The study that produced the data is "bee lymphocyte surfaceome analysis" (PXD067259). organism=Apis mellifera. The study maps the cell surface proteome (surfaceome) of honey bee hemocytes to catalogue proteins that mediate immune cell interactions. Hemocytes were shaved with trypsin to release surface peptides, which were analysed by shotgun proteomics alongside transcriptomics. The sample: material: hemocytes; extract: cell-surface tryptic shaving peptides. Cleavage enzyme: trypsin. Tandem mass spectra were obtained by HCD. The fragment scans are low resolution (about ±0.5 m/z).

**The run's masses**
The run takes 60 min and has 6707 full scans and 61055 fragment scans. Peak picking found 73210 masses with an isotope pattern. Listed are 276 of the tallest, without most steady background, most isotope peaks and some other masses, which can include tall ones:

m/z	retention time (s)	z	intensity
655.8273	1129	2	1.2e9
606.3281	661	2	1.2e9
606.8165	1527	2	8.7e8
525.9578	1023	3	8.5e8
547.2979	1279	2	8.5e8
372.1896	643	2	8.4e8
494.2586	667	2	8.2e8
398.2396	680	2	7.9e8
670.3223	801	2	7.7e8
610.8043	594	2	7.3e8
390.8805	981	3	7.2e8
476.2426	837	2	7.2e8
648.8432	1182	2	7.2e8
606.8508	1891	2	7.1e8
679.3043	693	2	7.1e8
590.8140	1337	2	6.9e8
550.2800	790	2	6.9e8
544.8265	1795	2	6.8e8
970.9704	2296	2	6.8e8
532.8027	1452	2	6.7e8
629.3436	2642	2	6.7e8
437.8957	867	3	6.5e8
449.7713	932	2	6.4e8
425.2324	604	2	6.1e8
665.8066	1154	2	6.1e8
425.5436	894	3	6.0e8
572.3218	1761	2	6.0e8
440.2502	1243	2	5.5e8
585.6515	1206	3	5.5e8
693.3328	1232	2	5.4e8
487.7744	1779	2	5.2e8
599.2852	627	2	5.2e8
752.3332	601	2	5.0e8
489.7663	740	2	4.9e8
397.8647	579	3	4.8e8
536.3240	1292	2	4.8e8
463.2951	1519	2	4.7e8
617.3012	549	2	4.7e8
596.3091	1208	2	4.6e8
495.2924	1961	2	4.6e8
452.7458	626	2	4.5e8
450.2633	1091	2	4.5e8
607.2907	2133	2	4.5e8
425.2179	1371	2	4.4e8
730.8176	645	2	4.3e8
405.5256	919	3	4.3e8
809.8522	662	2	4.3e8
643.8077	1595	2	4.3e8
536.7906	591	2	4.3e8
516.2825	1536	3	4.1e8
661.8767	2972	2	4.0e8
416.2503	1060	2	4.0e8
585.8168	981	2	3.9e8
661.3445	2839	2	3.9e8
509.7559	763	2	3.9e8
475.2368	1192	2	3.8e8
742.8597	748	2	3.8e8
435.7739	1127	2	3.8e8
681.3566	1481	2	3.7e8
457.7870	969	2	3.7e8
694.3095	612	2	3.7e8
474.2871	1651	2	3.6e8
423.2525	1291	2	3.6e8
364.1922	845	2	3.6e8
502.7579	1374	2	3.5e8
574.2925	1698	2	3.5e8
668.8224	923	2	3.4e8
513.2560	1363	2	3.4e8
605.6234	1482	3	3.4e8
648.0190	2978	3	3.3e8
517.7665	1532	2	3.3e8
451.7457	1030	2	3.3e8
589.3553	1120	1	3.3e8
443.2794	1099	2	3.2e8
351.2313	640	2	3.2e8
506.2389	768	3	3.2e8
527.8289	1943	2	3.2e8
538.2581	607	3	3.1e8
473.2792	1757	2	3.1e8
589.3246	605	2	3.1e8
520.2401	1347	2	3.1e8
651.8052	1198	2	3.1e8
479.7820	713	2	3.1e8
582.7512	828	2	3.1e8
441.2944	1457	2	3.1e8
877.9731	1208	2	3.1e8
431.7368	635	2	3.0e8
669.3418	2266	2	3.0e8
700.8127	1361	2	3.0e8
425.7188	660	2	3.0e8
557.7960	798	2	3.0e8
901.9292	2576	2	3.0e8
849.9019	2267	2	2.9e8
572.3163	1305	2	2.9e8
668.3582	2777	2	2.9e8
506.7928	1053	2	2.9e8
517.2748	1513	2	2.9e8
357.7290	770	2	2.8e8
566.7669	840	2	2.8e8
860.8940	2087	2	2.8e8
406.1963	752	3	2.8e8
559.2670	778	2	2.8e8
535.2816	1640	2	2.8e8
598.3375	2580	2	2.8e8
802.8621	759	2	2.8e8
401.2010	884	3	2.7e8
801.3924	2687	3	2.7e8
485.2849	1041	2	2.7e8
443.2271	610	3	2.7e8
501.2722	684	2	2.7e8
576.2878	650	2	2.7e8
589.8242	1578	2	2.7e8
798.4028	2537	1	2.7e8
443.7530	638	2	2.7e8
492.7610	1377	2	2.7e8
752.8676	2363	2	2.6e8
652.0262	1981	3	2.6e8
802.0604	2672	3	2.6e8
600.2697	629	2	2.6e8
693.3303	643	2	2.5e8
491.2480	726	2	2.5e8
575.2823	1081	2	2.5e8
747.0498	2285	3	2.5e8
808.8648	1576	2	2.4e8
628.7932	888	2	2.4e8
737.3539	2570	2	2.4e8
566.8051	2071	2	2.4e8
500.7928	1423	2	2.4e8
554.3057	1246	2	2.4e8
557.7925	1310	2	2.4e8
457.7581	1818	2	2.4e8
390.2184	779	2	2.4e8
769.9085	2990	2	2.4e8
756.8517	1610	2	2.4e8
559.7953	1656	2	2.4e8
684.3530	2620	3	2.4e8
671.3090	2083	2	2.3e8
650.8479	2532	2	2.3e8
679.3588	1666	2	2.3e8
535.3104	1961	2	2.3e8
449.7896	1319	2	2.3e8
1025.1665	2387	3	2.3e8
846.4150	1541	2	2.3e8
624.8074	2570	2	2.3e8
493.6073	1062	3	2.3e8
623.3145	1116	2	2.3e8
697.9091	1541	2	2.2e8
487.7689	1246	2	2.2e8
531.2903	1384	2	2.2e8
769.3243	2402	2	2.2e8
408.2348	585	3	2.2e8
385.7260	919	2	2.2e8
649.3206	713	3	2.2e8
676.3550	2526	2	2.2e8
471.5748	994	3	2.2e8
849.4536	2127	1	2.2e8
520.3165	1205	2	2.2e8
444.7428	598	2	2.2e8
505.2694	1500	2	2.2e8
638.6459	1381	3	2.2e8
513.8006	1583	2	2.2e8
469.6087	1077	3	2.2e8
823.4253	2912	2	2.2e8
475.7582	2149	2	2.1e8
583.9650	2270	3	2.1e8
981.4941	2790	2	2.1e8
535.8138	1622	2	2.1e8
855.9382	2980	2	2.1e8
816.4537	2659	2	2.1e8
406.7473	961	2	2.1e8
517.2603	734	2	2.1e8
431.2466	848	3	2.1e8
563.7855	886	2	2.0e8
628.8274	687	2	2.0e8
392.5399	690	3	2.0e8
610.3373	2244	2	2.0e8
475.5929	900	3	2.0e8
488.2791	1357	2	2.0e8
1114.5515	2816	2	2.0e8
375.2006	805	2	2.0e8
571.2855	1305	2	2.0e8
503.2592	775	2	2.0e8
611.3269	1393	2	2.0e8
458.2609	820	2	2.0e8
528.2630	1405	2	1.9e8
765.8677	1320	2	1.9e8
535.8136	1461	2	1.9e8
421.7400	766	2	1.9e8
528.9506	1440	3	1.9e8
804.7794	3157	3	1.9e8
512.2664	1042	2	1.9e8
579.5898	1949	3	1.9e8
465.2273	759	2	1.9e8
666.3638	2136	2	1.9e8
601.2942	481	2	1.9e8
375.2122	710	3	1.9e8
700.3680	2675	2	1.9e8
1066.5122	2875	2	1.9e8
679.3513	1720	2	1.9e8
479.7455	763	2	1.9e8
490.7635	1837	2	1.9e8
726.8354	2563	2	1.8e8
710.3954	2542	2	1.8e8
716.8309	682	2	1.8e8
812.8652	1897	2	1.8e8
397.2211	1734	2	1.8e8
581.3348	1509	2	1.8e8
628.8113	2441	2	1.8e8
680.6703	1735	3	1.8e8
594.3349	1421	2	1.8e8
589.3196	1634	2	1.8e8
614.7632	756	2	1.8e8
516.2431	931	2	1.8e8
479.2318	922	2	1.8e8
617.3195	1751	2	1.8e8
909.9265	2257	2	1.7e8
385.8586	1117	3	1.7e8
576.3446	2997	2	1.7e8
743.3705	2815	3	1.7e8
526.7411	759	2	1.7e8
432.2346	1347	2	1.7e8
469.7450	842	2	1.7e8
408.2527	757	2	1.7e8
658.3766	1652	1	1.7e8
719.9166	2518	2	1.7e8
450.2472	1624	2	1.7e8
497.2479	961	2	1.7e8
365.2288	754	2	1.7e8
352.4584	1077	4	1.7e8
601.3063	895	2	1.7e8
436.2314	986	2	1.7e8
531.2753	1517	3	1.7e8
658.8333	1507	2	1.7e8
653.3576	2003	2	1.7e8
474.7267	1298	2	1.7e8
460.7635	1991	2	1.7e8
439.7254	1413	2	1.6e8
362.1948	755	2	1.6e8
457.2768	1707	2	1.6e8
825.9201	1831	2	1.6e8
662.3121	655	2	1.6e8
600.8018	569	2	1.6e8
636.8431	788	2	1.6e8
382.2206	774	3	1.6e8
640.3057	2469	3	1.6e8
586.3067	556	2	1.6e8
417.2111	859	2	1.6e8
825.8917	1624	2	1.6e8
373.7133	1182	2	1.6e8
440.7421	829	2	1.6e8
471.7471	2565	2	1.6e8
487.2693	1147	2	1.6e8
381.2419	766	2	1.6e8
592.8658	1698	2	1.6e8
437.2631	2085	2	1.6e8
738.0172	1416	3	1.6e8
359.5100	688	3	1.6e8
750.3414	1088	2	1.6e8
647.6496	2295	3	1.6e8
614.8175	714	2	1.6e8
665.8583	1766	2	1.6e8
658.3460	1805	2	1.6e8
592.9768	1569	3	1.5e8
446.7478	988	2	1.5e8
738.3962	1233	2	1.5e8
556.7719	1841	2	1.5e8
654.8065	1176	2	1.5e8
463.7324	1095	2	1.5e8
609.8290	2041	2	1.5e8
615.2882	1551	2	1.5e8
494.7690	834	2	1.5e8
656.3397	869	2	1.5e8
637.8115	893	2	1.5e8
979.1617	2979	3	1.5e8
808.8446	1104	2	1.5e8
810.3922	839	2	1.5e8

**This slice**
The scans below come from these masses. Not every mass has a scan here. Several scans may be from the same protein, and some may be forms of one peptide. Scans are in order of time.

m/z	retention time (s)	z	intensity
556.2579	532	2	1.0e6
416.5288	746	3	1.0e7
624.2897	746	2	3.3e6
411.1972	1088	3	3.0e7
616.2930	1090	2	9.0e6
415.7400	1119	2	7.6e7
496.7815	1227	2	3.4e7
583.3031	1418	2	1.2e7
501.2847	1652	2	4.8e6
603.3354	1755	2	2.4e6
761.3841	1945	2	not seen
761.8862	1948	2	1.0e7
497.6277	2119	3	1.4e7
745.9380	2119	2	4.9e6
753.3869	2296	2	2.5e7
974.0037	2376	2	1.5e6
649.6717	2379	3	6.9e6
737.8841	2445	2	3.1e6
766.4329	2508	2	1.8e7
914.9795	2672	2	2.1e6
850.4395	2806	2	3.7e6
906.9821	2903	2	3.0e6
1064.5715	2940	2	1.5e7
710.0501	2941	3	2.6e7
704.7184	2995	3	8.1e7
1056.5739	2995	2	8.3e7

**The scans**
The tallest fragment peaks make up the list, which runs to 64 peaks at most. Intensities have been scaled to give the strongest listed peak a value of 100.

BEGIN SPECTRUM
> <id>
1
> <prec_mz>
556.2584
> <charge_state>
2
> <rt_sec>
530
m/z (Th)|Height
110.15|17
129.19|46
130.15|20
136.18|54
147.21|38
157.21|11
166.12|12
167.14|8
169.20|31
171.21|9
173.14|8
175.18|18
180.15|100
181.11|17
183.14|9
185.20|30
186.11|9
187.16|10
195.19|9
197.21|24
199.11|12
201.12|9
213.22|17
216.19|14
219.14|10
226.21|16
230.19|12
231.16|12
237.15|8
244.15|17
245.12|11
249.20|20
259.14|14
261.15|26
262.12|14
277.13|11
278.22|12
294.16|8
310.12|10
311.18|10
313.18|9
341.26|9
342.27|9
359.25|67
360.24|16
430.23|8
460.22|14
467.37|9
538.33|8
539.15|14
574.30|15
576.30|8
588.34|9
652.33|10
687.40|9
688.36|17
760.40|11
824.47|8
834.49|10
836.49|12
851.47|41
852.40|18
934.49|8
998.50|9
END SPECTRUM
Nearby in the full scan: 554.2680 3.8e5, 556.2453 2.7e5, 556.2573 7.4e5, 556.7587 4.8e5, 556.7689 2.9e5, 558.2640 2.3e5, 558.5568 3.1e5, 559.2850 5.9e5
Likeliest peptide: LM(ox)YNNTPDK
ID confidence: very high
Protein: 3-hydroxyacyl-CoA dehydrogenase type-2 (725274, A0A7M7G1R7)
Annotation: y1-H2O at 129.19; Y immonium at 136.18; y1 at 147.21; y2-H2O or b2-NH3 at 244.15; b2 at 261.15; y3 at 359.25; y3 iso1 at 360.24; y4 at 460.22; b4 at 538.33; y5 at 574.30; b5 at 652.33; y6 at 688.36; y7 at 851.47; y7 iso1 at 852.40; y8 at 998.50

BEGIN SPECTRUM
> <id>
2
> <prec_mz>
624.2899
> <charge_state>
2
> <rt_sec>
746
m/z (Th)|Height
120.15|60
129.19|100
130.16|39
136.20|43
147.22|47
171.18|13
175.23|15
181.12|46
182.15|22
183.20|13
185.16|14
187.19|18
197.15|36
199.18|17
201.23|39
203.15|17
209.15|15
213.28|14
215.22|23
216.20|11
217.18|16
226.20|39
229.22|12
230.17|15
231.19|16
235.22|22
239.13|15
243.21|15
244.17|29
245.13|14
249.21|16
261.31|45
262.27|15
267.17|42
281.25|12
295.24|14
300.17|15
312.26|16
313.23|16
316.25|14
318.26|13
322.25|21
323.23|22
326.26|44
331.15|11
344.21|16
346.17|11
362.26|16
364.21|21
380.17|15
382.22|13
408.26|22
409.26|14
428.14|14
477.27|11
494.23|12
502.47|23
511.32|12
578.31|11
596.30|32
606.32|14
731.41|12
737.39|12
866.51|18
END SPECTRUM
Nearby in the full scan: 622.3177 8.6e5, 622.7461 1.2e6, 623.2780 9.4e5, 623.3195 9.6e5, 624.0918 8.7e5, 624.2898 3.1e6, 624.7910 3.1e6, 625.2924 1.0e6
Likeliest peptide: M(ox)PHELTDFNK
ID confidence: very high
Protein: 3-hydroxyacyl-CoA dehydrogenase type-2 (725274, A0A7M7G1R7)
Annotation: y1-H2O at 129.19; y1 at 147.22; a2 at 217.18; y2-H2O at 243.21; y2-NH3 at 244.17; y2 at 261.31; b3-H2O at 364.21; b3 at 382.22; y3 at 408.26; y8++ at 502.47; b4 at 511.32; b5-H2O or y5-H2O at 606.32; y6 at 737.39; y7 at 866.51

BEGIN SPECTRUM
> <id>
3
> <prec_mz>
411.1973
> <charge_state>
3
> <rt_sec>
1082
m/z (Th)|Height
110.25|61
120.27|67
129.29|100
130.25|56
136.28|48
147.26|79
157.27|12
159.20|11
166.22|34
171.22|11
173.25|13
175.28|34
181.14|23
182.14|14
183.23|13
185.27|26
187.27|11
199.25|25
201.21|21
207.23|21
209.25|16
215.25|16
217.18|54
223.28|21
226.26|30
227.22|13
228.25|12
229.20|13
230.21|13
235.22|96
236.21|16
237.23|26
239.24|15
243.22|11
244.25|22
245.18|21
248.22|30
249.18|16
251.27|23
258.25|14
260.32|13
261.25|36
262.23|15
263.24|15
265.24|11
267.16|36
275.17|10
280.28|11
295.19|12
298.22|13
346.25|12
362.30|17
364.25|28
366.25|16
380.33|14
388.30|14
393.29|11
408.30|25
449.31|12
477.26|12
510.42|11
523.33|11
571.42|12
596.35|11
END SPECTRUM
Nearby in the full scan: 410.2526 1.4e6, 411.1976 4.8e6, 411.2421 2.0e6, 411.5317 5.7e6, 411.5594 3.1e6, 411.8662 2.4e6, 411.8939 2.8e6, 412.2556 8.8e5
Relative to scan 2, the neutral mass is about 16.00 Da lighter. The peaks in common include scan 2's y1, y2 and y3. Shifted by that mass: that scan's b3 to 366.25.
Likeliest peptide: MPHELTDFNK
ID confidence: very high
Protein: 3-hydroxyacyl-CoA dehydrogenase type-2 (725274, A0A7M7G1R7)
Annotation: H immonium at 110.25; F immonium at 120.27; y1 at 147.26; a2 at 201.21; b2 at 229.20; y2 at 261.25; b3 at 366.25; y3 at 408.30; b4-H2O or b8-H2O++ at 477.26; y4 at 523.33

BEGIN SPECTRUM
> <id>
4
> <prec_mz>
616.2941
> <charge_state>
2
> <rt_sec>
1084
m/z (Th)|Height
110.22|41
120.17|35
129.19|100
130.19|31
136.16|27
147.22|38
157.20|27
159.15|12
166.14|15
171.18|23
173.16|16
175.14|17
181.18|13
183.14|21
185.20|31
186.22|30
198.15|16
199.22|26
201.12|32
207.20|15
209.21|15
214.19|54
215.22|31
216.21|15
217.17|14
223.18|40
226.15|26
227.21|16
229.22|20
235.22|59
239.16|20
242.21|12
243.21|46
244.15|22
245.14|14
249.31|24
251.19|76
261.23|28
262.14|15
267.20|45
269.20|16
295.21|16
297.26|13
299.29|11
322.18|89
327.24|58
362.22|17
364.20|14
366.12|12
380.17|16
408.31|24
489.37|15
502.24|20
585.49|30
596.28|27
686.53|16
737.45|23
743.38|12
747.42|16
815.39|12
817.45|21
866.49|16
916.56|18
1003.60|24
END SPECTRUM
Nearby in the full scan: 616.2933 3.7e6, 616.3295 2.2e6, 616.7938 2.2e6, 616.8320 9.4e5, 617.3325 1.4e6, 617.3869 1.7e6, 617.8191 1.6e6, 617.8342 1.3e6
Same neutral mass as scan 3, at another charge and at about the same time. The peaks in common include that scan's b2, b3, y1, y2 and y3.
Likeliest peptide: MPHELTDFNK
ID confidence: very high
Protein: 3-hydroxyacyl-CoA dehydrogenase type-2 (725274, A0A7M7G1R7)
Annotation: H immonium at 110.22; F immonium at 120.17; y1-H2O at 129.19; y1 at 147.22; a2 at 201.12; b2 at 229.22; y2-H2O at 243.21; y2 at 261.23; b3 at 366.12; y3 at 408.31; y8++ at 502.24; y6 at 737.45; y7 at 866.49; y8 at 1003.60

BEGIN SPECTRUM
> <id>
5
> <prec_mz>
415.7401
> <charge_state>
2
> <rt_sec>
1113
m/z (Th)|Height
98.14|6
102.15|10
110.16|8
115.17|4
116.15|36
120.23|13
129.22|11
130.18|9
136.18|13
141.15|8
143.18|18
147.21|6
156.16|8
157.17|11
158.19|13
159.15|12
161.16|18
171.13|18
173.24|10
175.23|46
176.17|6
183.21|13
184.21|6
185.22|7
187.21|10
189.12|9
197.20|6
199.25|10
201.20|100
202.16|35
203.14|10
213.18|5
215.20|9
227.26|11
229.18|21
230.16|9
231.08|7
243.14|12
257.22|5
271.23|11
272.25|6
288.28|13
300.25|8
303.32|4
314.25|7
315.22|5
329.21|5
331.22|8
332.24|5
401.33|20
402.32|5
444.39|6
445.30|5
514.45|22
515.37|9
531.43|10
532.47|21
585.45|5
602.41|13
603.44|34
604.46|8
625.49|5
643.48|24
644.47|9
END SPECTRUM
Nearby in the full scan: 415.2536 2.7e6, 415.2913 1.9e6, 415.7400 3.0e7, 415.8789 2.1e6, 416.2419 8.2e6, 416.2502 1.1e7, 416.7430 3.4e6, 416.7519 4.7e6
Likeliest peptide: DLASIGVR
ID confidence: moderate
Protein: 3-hydroxyacyl-CoA dehydrogenase type-2 (725274, A0A7M7G1R7), if the peptide is right
Annotation: y1-H2O at 157.17; y1-NH3 at 158.19; y1 at 175.23; a2 at 201.20; b2 at 229.18; b3 at 300.25; y3-NH3 at 314.25; y3 at 331.22; y4 at 444.39; y5 at 531.43; y6-NH3 at 585.45; y6 at 602.41

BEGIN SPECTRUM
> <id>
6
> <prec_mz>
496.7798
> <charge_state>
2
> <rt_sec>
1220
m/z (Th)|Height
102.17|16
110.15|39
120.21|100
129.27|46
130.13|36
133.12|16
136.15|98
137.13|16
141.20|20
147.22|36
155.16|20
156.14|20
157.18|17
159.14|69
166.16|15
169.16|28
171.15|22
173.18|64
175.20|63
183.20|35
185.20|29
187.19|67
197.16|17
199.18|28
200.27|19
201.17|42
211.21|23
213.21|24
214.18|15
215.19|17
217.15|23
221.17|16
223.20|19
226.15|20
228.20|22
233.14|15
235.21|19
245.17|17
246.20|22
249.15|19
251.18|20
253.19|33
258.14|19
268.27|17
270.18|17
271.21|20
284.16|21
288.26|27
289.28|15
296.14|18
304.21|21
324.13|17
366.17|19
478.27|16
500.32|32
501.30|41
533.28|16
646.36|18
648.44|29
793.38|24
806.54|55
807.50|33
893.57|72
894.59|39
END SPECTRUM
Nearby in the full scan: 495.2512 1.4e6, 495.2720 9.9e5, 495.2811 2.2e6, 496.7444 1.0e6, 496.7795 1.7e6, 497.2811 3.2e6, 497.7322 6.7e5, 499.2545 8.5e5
Likeliest peptide: VSGTFNVIR
ID confidence: very high
Protein: 3-hydroxyacyl-CoA dehydrogenase type-2 (725274, A0A7M7G1R7)
Annotation: F immonium at 120.21; a2 at 159.14; b2-H2O at 169.16; y1 at 175.20; b2 at 187.19; b3-H2O at 226.15; y4++ at 251.18; y2-H2O at 270.18; y2-NH3 at 271.21; y2 at 288.26; y4 at 501.30; y5 at 648.44; y7 at 806.54; y7 iso1 at 807.50; y8 at 893.57; y8 iso1 at 894.59

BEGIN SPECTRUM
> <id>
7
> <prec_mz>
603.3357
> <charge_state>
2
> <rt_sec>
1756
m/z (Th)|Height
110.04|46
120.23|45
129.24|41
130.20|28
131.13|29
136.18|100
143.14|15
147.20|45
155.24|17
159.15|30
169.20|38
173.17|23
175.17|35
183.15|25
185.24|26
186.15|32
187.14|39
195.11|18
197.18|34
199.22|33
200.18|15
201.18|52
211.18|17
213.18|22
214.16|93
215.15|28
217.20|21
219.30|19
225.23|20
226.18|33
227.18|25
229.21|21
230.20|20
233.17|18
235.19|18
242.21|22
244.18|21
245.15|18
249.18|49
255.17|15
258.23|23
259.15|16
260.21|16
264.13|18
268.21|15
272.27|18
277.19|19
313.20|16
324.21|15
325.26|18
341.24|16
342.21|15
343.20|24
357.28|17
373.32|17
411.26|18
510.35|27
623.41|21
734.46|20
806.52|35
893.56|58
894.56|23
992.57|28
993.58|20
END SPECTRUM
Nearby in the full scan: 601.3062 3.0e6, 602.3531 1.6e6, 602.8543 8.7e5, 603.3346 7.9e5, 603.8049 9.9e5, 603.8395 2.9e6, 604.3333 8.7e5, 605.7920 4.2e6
Against scan 6, this peptide measures about 213.11 Da heavier. The peaks in common include scan 6's y1, y7 and y8.
Likeliest peptide: VNVSGTFNVIR
ID confidence: very high
Protein: 3-hydroxyacyl-CoA dehydrogenase type-2 (725274, A0A7M7G1R7)
Annotation: F immonium at 120.23; y1 at 175.17; a2 at 186.15; b2-NH3 at 197.18; b2 at 214.16; b3 at 313.20; y7 at 806.52; y8 at 893.56; y8 iso1 at 894.56; y9 at 992.57; y9 iso1 at 993.58

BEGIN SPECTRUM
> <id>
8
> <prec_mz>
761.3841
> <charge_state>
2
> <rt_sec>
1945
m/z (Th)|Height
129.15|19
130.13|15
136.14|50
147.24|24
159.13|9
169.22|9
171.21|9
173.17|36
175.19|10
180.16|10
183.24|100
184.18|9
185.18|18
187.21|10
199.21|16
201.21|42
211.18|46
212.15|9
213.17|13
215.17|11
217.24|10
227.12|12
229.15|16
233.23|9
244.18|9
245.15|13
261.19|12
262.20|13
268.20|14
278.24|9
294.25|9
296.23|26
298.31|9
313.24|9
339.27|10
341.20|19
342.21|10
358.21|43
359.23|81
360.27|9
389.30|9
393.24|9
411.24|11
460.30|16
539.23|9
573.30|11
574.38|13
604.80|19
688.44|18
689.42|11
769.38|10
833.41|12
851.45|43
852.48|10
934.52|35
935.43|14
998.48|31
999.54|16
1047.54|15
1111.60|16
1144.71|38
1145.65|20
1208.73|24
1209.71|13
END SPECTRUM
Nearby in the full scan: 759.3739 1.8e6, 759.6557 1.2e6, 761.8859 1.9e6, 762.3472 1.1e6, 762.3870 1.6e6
Against scan 1, this peptide measures about 410.25 Da heavier. The peaks in common include scan 1's y1, y3, y4, y5, y6, y7 and y8.
Likeliest peptide: LSLPLM(ox)YNNTPDK
ID confidence: very high
Protein: 3-hydroxyacyl-CoA dehydrogenase type-2 (725274, A0A7M7G1R7)
Annotation: y1-H2O at 129.15; Y immonium at 136.14; y1 at 147.24; a2 at 173.17; b2-H2O at 183.24; b2 at 201.21; y2-H2O at 244.18; y2-NH3 at 245.15; y2 at 262.20; b3-H2O at 296.23; y3 at 359.23; y3 iso1 at 360.27; b4-H2O at 393.24; b4 at 411.24; y4 at 460.30; y5 at 574.38; y6 at 688.44; y7-H2O at 833.41; y7 at 851.45; y7 iso1 at 852.48; y8 at 998.48; y8 iso1 at 999.54; y9 at 1111.60; y10 at 1208.73; y10 iso1 at 1209.71

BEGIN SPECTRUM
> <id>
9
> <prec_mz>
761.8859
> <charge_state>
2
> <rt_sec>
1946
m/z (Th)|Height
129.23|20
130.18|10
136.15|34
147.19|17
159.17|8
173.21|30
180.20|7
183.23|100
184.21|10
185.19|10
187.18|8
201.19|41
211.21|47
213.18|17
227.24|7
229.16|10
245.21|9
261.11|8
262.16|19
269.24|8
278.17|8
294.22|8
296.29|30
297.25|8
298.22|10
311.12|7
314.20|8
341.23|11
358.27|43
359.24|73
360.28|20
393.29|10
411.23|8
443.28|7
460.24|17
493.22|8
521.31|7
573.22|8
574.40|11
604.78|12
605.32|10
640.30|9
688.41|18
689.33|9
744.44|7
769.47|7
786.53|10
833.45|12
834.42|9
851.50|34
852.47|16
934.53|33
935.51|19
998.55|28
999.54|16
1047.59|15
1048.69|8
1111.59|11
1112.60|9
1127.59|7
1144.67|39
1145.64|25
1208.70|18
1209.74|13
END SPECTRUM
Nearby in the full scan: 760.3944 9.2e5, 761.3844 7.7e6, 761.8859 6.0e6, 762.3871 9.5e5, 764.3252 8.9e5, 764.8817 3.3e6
Likeliest peptide: LSLPLM(ox)YNNTPDK via the M+1 peak
ID confidence: very high
Protein: 3-hydroxyacyl-CoA dehydrogenase type-2 (725274, A0A7M7G1R7)
Annotation: y1-H2O at 129.23; Y immonium at 136.15; y1 at 147.19; a2 at 173.21; b2-H2O at 183.23; b2 at 201.19; y2-NH3 at 245.21; y2 at 262.16; b3-H2O at 296.29; b3 at 314.20; y3-H2O at 341.23; y3 at 359.24; y3 iso1 at 360.28; b4-H2O at 393.29; b4 at 411.23; y4-NH3 at 443.28; y4 at 460.24; y5 at 574.40; y10++ at 604.78; y6 at 688.41; y6 iso1 at 689.33; y7-H2O at 833.45; y7 at 851.50; y7 iso1 at 852.47; y8 at 998.55; y8 iso1 at 999.54; y9 at 1111.59; y9 iso1 at 1112.60; y10 at 1208.70; y10 iso1 at 1209.74

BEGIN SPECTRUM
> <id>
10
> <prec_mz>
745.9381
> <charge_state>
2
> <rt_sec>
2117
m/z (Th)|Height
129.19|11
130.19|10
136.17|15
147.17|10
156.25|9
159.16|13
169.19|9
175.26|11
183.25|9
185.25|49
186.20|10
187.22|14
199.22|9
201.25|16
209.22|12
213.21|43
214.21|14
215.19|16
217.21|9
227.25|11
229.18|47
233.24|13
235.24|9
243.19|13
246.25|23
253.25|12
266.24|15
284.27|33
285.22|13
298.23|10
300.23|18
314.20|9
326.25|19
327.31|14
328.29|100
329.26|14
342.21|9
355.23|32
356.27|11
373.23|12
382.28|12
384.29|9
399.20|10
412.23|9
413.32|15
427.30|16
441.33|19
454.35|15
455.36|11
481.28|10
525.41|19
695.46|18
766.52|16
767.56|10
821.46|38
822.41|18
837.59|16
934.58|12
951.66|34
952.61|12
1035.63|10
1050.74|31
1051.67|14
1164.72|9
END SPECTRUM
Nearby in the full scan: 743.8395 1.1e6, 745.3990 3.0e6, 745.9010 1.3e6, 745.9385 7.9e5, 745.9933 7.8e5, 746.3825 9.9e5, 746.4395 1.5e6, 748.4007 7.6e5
Likeliest peptide: LDVIVNAAGIAVAHK
ID confidence: very high
Protein: 3-hydroxyacyl-CoA dehydrogenase type-2 (725274, A0A7M7G1R7)
Annotation: y1-H2O at 129.19; y1 at 147.17; a2 at 201.25; b2 at 229.18; y2-H2O at 266.24; y2 at 284.27; a3 at 300.23; b3 at 328.29; y3 at 355.23; y3 iso1 at 356.27; a4 at 413.32; b4 at 441.33; y4 at 454.35; y5 at 525.41; y7 at 695.46; y8 at 766.52; y8 iso1 at 767.56; y9 at 837.59; y10-NH3 at 934.58; y10 at 951.66; y10 iso1 at 952.61; y11 at 1050.74; y11 iso1 at 1051.67

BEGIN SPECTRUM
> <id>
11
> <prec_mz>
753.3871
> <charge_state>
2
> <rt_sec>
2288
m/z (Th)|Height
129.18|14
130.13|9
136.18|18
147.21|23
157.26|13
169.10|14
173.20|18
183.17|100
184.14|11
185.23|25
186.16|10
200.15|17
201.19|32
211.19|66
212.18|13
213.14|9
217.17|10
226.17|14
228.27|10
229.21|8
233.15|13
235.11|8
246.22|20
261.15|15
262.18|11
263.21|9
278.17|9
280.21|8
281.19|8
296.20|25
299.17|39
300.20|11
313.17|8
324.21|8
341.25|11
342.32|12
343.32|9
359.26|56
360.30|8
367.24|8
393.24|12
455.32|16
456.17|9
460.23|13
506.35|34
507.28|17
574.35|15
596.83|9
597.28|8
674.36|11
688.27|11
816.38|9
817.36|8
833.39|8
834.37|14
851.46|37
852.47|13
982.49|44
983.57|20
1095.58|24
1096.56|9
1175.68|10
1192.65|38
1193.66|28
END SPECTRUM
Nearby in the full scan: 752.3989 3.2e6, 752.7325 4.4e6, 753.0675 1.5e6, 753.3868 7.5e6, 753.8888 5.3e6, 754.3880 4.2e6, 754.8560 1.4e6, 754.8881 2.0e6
Against scan 8, the neutral mass is about 15.99 Da lighter. Recurring here: that scan's b2, y1, y2, y3, y4, y5 and y7. Moved by the same mass: that scan's y8 to 982.49, y9 to 1095.58, y10 to 1192.65.
Likeliest peptide: LSLPLMYNNTPDK
ID confidence: very high
Protein: 3-hydroxyacyl-CoA dehydrogenase type-2 (725274, A0A7M7G1R7)
Annotation: y1-H2O at 129.18; Y immonium at 136.18; y1 at 147.21; a2 at 173.20; b2-H2O at 183.17; b2 at 201.19; y2 at 262.18; b3-H2O at 296.20; y3-H2O at 341.25; y3 at 359.26; y3 iso1 at 360.30; b4-H2O at 393.24; y4 at 460.23; b5-H2O at 506.35; y5 at 574.35; y10++ at 596.83; y7-H2O at 833.39; y7 at 851.46; y7 iso1 at 852.47; y8 at 982.49; y8 iso1 at 983.57; y9 at 1095.58; y9 iso1 at 1096.56; y10 at 1192.65; y10 iso1 at 1193.66

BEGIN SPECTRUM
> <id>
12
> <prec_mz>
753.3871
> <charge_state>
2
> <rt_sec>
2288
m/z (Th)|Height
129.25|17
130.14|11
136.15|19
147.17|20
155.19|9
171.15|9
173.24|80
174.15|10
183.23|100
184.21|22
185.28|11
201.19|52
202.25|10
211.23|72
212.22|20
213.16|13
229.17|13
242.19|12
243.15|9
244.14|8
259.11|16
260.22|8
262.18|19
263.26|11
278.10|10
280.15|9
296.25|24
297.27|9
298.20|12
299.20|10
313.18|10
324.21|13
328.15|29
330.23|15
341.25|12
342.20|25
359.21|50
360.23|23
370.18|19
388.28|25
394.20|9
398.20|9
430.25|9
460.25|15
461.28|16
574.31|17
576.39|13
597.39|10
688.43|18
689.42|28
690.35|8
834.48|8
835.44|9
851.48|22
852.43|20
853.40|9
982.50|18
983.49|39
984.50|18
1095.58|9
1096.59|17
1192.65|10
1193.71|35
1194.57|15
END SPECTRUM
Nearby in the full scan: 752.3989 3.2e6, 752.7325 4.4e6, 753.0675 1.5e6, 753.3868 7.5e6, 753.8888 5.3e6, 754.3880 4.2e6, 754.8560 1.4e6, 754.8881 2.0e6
Same precursor as scan 11 and at about the same time. Recurring here: scan 11's y2, y3, y4, y5, y7, y8, y9 and y10.
Likeliest peptide: LSLPLMYNNTPDK
ID confidence: very high
Protein: 3-hydroxyacyl-CoA dehydrogenase type-2 (725274, A0A7M7G1R7)
Annotation: y1-H2O at 129.25; Y immonium at 136.15; y1 at 147.17; a2 at 173.24; b2-H2O at 183.23; b2 at 201.19; y2 at 262.18; b3-H2O at 296.25; y3-H2O at 341.25; y3-NH3 at 342.20; y3 at 359.21; y4 at 460.25; y5 at 574.31; y6 at 688.43; y7 at 851.48; y8 at 982.50; y9 at 1095.58; y10 at 1192.65

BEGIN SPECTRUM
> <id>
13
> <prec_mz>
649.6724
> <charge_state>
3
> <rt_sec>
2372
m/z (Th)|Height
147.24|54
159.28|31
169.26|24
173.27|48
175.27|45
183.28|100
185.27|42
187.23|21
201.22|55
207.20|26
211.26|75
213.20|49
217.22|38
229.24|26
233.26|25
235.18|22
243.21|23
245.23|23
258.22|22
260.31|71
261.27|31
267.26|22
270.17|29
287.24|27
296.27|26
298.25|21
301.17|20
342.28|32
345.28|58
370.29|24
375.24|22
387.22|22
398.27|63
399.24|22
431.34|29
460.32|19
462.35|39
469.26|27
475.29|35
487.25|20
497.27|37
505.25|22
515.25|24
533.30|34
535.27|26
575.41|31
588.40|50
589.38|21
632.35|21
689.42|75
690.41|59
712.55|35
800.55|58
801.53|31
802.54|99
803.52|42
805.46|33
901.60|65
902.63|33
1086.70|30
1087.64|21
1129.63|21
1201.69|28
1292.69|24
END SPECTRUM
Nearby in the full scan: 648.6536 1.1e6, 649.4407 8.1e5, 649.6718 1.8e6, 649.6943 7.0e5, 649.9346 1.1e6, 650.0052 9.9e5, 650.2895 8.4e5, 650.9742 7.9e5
Against scan 11, this peptide measures about 441.24 Da heavier. Shared peaks include that scan's b2. Moved by the same mass: scan 11's y1 to 588.40 (y5 here), y3 to 800.55 (y7 here), y4 to 901.60 (y8 here), y7 to 1292.69 (y11 here).
Likeliest peptide: LSLPLMYNNTPDKDGLR
ID confidence: very high
Protein: 3-hydroxyacyl-CoA dehydrogenase type-2 (725274, A0A7M7G1R7)
Annotation: a2 or y3++ at 173.27; y1 at 175.27; b2 at 201.22; b3-H2O at 296.27; y3 at 345.28; y4 at 460.32; y12+++ at 475.29; y5 at 588.40; y5 iso1 at 589.38; y12++ at 712.55; y7 at 800.55; y7 iso1 at 801.53; y8 at 901.60; y8 iso1 at 902.63; y10 at 1129.63; y11 at 1292.69

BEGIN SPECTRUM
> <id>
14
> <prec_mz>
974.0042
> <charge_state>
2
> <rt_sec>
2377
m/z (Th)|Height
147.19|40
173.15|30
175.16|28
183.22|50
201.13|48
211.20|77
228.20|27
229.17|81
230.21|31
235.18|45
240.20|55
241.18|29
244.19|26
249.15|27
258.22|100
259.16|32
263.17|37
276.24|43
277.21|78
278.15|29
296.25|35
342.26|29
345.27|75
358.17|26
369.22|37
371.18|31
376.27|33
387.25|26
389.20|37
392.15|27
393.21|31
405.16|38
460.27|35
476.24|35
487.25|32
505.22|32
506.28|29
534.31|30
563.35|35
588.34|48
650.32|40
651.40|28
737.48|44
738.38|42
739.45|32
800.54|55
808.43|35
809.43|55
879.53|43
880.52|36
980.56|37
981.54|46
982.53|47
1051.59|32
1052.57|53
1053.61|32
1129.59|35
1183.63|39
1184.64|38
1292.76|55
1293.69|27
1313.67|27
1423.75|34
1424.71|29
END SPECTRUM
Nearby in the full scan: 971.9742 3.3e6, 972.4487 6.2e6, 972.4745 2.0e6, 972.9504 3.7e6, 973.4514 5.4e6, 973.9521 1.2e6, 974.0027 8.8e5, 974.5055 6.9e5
Same neutral mass as scan 13, in a different charge state and at about the same time. The peaks in common include scan 13's b2, y1, y3, y4, y5, y7, y10 and y11.
Likeliest peptide: LSLPLMYNNTPDKDGLR
ID confidence: very high
Protein: 3-hydroxyacyl-CoA dehydrogenase type-2 (725274, A0A7M7G1R7)
Annotation: a2 at 173.15; y1 at 175.16; b2-H2O at 183.22; b2 at 201.13; b3-H2O at 296.25; y3 at 345.27; y4 at 460.27; y5 at 588.34; y7 at 800.54; y10 at 1129.59; y11 at 1292.76; y11 iso1 at 1293.69; y12 at 1423.75; y12 iso1 at 1424.71

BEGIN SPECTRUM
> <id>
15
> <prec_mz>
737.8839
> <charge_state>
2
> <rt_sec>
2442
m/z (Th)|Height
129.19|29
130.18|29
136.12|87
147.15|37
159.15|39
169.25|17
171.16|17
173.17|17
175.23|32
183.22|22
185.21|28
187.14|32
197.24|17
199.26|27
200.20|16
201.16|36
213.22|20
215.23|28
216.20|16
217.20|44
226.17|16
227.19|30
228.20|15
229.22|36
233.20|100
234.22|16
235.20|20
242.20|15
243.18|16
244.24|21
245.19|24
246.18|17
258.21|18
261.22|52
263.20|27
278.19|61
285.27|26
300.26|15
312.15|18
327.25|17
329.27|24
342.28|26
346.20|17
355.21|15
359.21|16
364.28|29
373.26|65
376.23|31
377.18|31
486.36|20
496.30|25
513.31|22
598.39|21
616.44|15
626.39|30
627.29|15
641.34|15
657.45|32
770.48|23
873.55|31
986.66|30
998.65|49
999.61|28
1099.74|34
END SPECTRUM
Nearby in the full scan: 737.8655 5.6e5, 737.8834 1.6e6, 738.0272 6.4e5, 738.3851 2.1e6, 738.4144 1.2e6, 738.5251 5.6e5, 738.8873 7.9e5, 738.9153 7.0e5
Likeliest peptide: IFDTPMLGNLPEK
ID confidence: very high
Protein: 3-hydroxyacyl-CoA dehydrogenase type-2 (725274, A0A7M7G1R7)
Annotation: y1-H2O at 129.19; y1 at 147.15; a2 at 233.20; b2-H2O at 243.18; y2-H2O at 258.21; b2 at 261.22; y6++ at 329.27; y3-H2O at 355.21; y3 at 373.26; b3 at 376.23; y4 at 486.36; y6 at 657.45; y7 at 770.48; y9 at 998.65; y9 iso1 at 999.61; y10 at 1099.74

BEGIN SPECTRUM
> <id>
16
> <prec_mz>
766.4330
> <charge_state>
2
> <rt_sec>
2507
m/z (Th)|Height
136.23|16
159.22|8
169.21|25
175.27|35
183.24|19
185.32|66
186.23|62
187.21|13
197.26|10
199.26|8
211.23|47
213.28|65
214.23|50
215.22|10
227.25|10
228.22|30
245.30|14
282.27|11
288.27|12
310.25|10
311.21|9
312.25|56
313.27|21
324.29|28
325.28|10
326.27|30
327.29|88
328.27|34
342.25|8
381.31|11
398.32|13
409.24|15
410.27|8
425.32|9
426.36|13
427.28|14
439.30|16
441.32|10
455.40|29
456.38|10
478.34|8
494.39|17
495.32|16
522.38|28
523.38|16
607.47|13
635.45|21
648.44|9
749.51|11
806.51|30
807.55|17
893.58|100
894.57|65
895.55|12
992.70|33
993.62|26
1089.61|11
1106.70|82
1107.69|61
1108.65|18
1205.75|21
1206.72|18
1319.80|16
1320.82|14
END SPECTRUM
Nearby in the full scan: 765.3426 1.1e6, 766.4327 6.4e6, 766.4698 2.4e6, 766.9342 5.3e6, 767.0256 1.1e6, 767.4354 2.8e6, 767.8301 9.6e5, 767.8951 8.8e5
Compared with scan 7, this peptide measures about 326.19 Da heavier. Shared peaks include scan 7's y1, y7, y8 and y9.
Likeliest peptide: VLNVNVSGTFNVIR
ID confidence: very high
Protein: 3-hydroxyacyl-CoA dehydrogenase type-2 (725274, A0A7M7G1R7)
Annotation: y1 at 175.27; a2 at 185.32; b2 at 213.28; y2 at 288.27; b3-NH3 at 310.25; b3 at 327.29; a4 at 398.32; b4-NH3 at 409.24; b4 at 426.36; b5-H2O at 522.38; y5 at 648.44; y6 at 749.51; y7 at 806.51; y7 iso1 at 807.55; y8 at 893.58; y8 iso1 at 894.57; y9 at 992.70; y9 iso1 at 993.62; y10-NH3 at 1089.61; y10 at 1106.70; y10 iso1 at 1107.69; y11 at 1205.75; y11 iso1 at 1206.72; y12 at 1319.80; y12 iso1 at 1320.82

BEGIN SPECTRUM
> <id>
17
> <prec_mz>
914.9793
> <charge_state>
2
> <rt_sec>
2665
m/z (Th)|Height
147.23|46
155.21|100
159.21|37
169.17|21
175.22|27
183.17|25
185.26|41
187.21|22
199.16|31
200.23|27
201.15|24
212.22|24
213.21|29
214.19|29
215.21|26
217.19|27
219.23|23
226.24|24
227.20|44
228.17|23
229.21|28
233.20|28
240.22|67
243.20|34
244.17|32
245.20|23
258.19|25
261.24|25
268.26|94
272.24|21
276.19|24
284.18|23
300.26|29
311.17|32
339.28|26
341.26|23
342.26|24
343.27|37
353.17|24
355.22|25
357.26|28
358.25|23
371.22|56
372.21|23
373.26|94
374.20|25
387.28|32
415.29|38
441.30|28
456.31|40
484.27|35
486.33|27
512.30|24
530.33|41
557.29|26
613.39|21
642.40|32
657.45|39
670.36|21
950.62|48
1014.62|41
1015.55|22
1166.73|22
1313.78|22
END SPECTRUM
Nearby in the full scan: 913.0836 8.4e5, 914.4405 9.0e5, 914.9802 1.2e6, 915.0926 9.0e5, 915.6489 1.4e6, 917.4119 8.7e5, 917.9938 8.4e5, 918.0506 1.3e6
Relative to scan 15, this peptide measures about 354.19 Da heavier. The peaks in common include that scan's y1, y3, y4 and y6.
Likeliest peptide: IAPGIFDTPM(ox)LGNLPEK
ID confidence: high
Protein: 3-hydroxyacyl-CoA dehydrogenase type-2 (725274, A0A7M7G1R7)
Annotation: y1 at 147.23; b2 at 185.26; y2-H2O at 258.19; y2 at 276.19; b4 at 339.28; y3-H2O at 355.22; y3 at 373.26; y3 iso1 at 374.20; y4 at 486.33; y6 at 657.45; y9 at 1014.62; y9 iso1 at 1015.55

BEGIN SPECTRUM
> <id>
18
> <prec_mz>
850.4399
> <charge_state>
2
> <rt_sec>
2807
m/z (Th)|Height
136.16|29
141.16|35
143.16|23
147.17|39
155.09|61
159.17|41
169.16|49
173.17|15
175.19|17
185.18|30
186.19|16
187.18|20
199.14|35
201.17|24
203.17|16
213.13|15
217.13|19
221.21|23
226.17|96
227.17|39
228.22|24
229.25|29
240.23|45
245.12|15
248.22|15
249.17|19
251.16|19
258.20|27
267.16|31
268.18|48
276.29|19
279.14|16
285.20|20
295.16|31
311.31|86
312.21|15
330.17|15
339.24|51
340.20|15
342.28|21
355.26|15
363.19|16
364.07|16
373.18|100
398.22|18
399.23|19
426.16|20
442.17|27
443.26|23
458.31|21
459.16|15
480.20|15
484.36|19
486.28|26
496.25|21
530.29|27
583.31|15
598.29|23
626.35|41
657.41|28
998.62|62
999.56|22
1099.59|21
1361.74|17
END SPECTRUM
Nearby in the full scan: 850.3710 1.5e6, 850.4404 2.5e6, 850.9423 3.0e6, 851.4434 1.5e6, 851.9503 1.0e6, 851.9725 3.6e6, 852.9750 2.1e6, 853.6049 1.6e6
Against scan 15, this peptide measures about 225.11 Da heavier. Recurring here: scan 15's y1, y3, y6, y9 and y10.
Likeliest peptide: APGIFDTPMLGNLPEK
ID confidence: very high
Protein: 3-hydroxyacyl-CoA dehydrogenase type-2 (725274, A0A7M7G1R7)
Annotation: a2 at 141.16; y1 at 147.17; b2 at 169.16; b3 at 226.17; y2-H2O at 258.20; y2 at 276.29; b4 at 339.24; y3-H2O at 355.26; y3 at 373.18; a5 at 458.31; b5 or y4 at 486.28; b6-H2O or y5-NH3 at 583.31; y6 at 657.41; y9 at 998.62; y9 iso1 at 999.56; y10 at 1099.59; y12 at 1361.74

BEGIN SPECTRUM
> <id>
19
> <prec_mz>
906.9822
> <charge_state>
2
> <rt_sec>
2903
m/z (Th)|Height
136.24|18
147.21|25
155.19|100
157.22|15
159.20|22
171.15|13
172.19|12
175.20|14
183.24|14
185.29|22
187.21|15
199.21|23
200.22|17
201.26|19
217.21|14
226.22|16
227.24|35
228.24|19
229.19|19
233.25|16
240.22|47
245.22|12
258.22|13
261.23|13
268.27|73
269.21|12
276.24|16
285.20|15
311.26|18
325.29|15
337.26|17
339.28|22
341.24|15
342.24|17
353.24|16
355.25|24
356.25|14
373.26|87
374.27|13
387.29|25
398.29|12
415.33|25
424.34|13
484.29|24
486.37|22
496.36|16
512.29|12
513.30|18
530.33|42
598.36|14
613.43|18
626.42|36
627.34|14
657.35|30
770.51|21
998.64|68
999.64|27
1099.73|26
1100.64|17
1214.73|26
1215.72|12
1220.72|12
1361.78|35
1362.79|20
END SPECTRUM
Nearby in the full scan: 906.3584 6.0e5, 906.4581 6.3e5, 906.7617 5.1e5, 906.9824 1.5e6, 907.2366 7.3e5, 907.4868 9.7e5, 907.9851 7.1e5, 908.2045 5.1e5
Against scan 17, the neutral mass is about 15.99 Da lighter. Recurring here: that scan's b2, b4, y1, y2, y3, y4 and y6. Moved by the same mass: that scan's y9 to 998.64.
Likeliest peptide: IAPGIFDTPMLGNLPEK
ID confidence: very high
Protein: 3-hydroxyacyl-CoA dehydrogenase type-2 (725274, A0A7M7G1R7)
Annotation: y1 at 147.21; a2 at 157.22; b2 at 185.29; y2-H2O at 258.22; y2 at 276.24; a4 at 311.26; b4 at 339.28; y3-H2O at 355.25; y3 at 373.26; y3 iso1 at 374.27; a5 at 424.34; y4 at 486.37; y6 at 657.35; y7 at 770.51; y9 at 998.64; y9 iso1 at 999.64; y10 at 1099.73; y10 iso1 at 1100.64; y11 at 1214.73; y11 iso1 at 1215.72; y12 at 1361.78; y12 iso1 at 1362.79

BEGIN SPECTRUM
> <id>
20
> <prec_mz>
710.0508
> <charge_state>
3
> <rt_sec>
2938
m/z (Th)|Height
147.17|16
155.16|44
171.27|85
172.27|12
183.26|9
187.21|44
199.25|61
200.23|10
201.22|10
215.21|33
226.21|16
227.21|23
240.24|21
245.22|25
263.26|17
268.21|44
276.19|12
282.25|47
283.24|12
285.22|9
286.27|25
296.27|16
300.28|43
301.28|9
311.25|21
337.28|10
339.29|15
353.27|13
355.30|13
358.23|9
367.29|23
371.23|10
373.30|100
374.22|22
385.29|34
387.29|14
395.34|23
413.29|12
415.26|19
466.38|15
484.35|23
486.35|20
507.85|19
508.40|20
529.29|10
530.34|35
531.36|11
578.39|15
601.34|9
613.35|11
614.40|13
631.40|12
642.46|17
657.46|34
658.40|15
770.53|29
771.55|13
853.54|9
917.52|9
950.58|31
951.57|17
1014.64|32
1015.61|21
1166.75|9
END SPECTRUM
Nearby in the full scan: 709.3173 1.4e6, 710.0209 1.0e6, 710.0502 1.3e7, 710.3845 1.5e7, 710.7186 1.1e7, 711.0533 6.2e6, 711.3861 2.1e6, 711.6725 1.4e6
Compared with scan 17, this peptide measures about 299.19 Da heavier. Recurring here: that scan's y1, y2, y3, y4, y6 and y9. Moved by the same mass: scan 17's b2 to 484.35 (b5 here).
Likeliest peptide: VVTIAPGIFDTPM(ox)LGNLPEK
ID confidence: very high
Protein: 3-hydroxyacyl-CoA dehydrogenase type-2 (725274, A0A7M7G1R7)
Annotation: y1 at 147.17; a2 at 171.27; y3++ at 187.21; b2 at 199.25; y2 at 276.19; b3-H2O at 282.25; b3 at 300.28; y3-H2O at 355.30; y3 at 373.30; y3 iso1 at 374.22; b4-H2O at 395.34; b4 at 413.29; b5-H2O at 466.38; b5 at 484.35; y4 at 486.35; y6 at 657.46; y6 iso1 at 658.40; y7 at 770.53; y7 iso1 at 771.55; y8 at 917.52; y9 at 1014.64; y9 iso1 at 1015.61

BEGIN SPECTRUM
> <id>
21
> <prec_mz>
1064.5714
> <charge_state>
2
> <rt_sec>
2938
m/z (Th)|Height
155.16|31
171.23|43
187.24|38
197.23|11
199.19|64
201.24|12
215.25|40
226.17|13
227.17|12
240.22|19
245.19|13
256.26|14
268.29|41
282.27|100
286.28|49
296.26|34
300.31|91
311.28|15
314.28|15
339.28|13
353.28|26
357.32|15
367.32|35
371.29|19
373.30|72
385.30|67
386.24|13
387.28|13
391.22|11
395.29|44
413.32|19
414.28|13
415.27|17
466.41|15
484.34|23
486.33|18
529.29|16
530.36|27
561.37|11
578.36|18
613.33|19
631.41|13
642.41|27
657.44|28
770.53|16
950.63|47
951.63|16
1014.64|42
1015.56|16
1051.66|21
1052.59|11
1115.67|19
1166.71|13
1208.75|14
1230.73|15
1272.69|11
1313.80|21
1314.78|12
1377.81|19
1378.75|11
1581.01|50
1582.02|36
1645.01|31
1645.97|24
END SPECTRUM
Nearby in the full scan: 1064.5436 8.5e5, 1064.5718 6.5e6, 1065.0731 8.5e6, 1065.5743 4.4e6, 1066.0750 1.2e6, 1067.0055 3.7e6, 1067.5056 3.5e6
Same neutral mass as scan 20, at another charge and at about the same time. Shared peaks include that scan's b3, b4, b5, y3, y4, y6, y7 and y9.
Likeliest peptide: VVTIAPGIFDTPM(ox)LGNLPEK
ID confidence: very high
Protein: 3-hydroxyacyl-CoA dehydrogenase type-2 (725274, A0A7M7G1R7)
Annotation: a2 at 171.23; b2 at 199.19; b3-H2O at 282.27; b3 at 300.31; y3 at 373.30; b4-H2O at 395.29; b4 at 413.32; b5-H2O at 466.41; b5 at 484.34; y4 at 486.33; y6 at 657.44; y7 at 770.53; y9 at 1014.64; y9 iso1 at 1015.56; y10 at 1115.67; y11 at 1230.73; y12 at 1377.81; y12 iso1 at 1378.75; y15 at 1645.01; y15 iso1 at 1645.97

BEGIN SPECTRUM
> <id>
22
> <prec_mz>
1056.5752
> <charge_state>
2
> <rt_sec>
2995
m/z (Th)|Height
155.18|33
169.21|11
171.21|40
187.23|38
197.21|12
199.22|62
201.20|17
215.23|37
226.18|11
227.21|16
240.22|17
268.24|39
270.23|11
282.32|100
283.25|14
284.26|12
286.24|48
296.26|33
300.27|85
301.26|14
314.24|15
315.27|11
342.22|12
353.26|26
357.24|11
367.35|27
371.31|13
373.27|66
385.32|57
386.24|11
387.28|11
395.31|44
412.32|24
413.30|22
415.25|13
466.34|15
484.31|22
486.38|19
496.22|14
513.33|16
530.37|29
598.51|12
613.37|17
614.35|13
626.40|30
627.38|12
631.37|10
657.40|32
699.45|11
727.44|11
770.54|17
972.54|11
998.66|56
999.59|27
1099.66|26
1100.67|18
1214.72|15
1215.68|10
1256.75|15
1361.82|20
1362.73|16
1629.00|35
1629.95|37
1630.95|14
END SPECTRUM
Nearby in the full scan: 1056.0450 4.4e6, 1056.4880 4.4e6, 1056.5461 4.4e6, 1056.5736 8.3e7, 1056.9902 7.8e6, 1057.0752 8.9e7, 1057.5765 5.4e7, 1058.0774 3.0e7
Compared with scan 21, this peptide measures about 15.99 Da lighter. Recurring here: scan 21's b2, b3, b4, b5, y3, y4, y6 and y7. Moved by the same mass: scan 21's y9 to 998.66, y10 to 1099.66, y11 to 1214.72, y12 to 1361.82, y15 to 1629.00.
Likeliest peptide: VVTIAPGIFDTPMLGNLPEK
ID confidence: very high
Protein: 3-hydroxyacyl-CoA dehydrogenase type-2 (725274, A0A7M7G1R7)
Annotation: a2 at 171.21; b2 at 199.22; b3-H2O at 282.32; b3 at 300.27; y3 at 373.27; a4 at 385.32; b4-H2O at 395.31; b4 at 413.30; b5-H2O at 466.34; b5 at 484.31; y4 at 486.38; y6 at 657.40; y7 at 770.54; y9 at 998.66; y9 iso1 at 999.59; y10 at 1099.66; y10 iso1 at 1100.67; y11 at 1214.72; y11 iso1 at 1215.68; y12 at 1361.82; y12 iso1 at 1362.73; y15 at 1629.00; y15 iso1 at 1629.95

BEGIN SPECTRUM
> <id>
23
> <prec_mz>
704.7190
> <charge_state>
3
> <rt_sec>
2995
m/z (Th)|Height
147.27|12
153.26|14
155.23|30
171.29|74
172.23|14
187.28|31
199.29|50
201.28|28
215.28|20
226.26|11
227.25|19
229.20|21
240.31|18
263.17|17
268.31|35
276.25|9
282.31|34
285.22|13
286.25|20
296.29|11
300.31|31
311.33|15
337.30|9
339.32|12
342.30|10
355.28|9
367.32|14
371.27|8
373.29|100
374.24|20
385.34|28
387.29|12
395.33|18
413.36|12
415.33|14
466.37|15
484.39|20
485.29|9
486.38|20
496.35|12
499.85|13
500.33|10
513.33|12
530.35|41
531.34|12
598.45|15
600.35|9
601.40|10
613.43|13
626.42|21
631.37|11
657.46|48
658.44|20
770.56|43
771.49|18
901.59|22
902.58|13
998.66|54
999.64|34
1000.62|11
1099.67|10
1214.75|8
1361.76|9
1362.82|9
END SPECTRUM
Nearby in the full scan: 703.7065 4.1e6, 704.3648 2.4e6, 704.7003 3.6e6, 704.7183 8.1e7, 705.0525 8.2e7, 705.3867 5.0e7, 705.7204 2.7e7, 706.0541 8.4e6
Same neutral mass as scan 22, at another charge and at about the same time. The peaks in common include that scan's y3, y4, y6, y7, y9, y10, y11 and y12.
Likeliest peptide: VVTIAPGIFDTPMLGNLPEK
ID confidence: very high
Protein: 3-hydroxyacyl-CoA dehydrogenase type-2 (725274, A0A7M7G1R7)
Annotation: y1 at 147.27; a2 at 171.29; y3++ at 187.28; b2 at 199.29; y2 at 276.25; b3-H2O at 282.31; b3 at 300.31; y3-H2O at 355.28; y3 at 373.29; y3 iso1 at 374.24; a4 at 385.34; b4-H2O at 395.33; b4 at 413.36; b5-H2O at 466.37; b5 at 484.39; b5 iso1 at 485.29; y4 at 486.38; y9++ at 499.85; y5 at 600.35; y6 at 657.46; y6 iso1 at 658.44; y7 at 770.56; y7 iso1 at 771.49; y8 at 901.59; y8 iso1 at 902.58; y9 at 998.66; y9 iso1 at 999.64; y10 at 1099.67; y11 at 1214.75; y12 at 1361.76; y12 iso1 at 1362.82

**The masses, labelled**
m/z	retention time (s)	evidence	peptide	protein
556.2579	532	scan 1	LM(ox)YNNTPDK	3-hydroxyacyl-CoA dehydrogenase type-2 (A0A7M7G1R7)
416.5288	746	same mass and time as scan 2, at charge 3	M(ox)PHELTDFNK	3-hydroxyacyl-CoA dehydrogenase type-2 (A0A7M7G1R7)
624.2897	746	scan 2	M(ox)PHELTDFNK	3-hydroxyacyl-CoA dehydrogenase type-2 (A0A7M7G1R7)
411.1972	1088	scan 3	MPHELTDFNK	3-hydroxyacyl-CoA dehydrogenase type-2 (A0A7M7G1R7)
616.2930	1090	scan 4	MPHELTDFNK	3-hydroxyacyl-CoA dehydrogenase type-2 (A0A7M7G1R7)
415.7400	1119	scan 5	DLASIGVR (uncertain)	3-hydroxyacyl-CoA dehydrogenase type-2 (A0A7M7G1R7), if the peptide is right
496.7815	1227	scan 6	VSGTFNVIR	3-hydroxyacyl-CoA dehydrogenase type-2 (A0A7M7G1R7)
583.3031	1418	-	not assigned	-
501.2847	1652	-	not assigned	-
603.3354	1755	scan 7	VNVSGTFNVIR	3-hydroxyacyl-CoA dehydrogenase type-2 (A0A7M7G1R7)
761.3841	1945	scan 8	LSLPLM(ox)YNNTPDK	3-hydroxyacyl-CoA dehydrogenase type-2 (A0A7M7G1R7)
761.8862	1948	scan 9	LSLPLM(ox)YNNTPDK via the M+1 peak	3-hydroxyacyl-CoA dehydrogenase type-2 (A0A7M7G1R7)
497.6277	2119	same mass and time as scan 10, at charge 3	LDVIVNAAGIAVAHK	3-hydroxyacyl-CoA dehydrogenase type-2 (A0A7M7G1R7)
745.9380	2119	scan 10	LDVIVNAAGIAVAHK	3-hydroxyacyl-CoA dehydrogenase type-2 (A0A7M7G1R7)
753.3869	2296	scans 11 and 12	LSLPLMYNNTPDK	3-hydroxyacyl-CoA dehydrogenase type-2 (A0A7M7G1R7)
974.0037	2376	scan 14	LSLPLMYNNTPDKDGLR	3-hydroxyacyl-CoA dehydrogenase type-2 (A0A7M7G1R7)
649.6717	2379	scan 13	LSLPLMYNNTPDKDGLR	3-hydroxyacyl-CoA dehydrogenase type-2 (A0A7M7G1R7)
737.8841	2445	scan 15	IFDTPMLGNLPEK	3-hydroxyacyl-CoA dehydrogenase type-2 (A0A7M7G1R7)
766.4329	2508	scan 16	VLNVNVSGTFNVIR	3-hydroxyacyl-CoA dehydrogenase type-2 (A0A7M7G1R7)
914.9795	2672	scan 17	IAPGIFDTPM(ox)LGNLPEK	3-hydroxyacyl-CoA dehydrogenase type-2 (A0A7M7G1R7)
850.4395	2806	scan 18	APGIFDTPMLGNLPEK	3-hydroxyacyl-CoA dehydrogenase type-2 (A0A7M7G1R7)
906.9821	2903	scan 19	IAPGIFDTPMLGNLPEK	3-hydroxyacyl-CoA dehydrogenase type-2 (A0A7M7G1R7)
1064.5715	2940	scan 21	VVTIAPGIFDTPM(ox)LGNLPEK	3-hydroxyacyl-CoA dehydrogenase type-2 (A0A7M7G1R7)
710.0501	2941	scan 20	VVTIAPGIFDTPM(ox)LGNLPEK	3-hydroxyacyl-CoA dehydrogenase type-2 (A0A7M7G1R7)
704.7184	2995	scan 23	VVTIAPGIFDTPMLGNLPEK	3-hydroxyacyl-CoA dehydrogenase type-2 (A0A7M7G1R7)
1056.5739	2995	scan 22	VVTIAPGIFDTPMLGNLPEK	3-hydroxyacyl-CoA dehydrogenase type-2 (A0A7M7G1R7)

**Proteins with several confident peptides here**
- Scans 1, 2, 3, 4, 6, 7, 8, 9, 10, 11, 12, 13, 14, 15, 16, 17, 18, 19, 20, 21, 22 and 23: 12 peptides of 3-hydroxyacyl-CoA dehydrogenase type-2 (725274, A0A7M7G1R7). These scans cover residues 78-92, 100-140 and 186-205 of its 254 residues. Scan 5 may belong here too.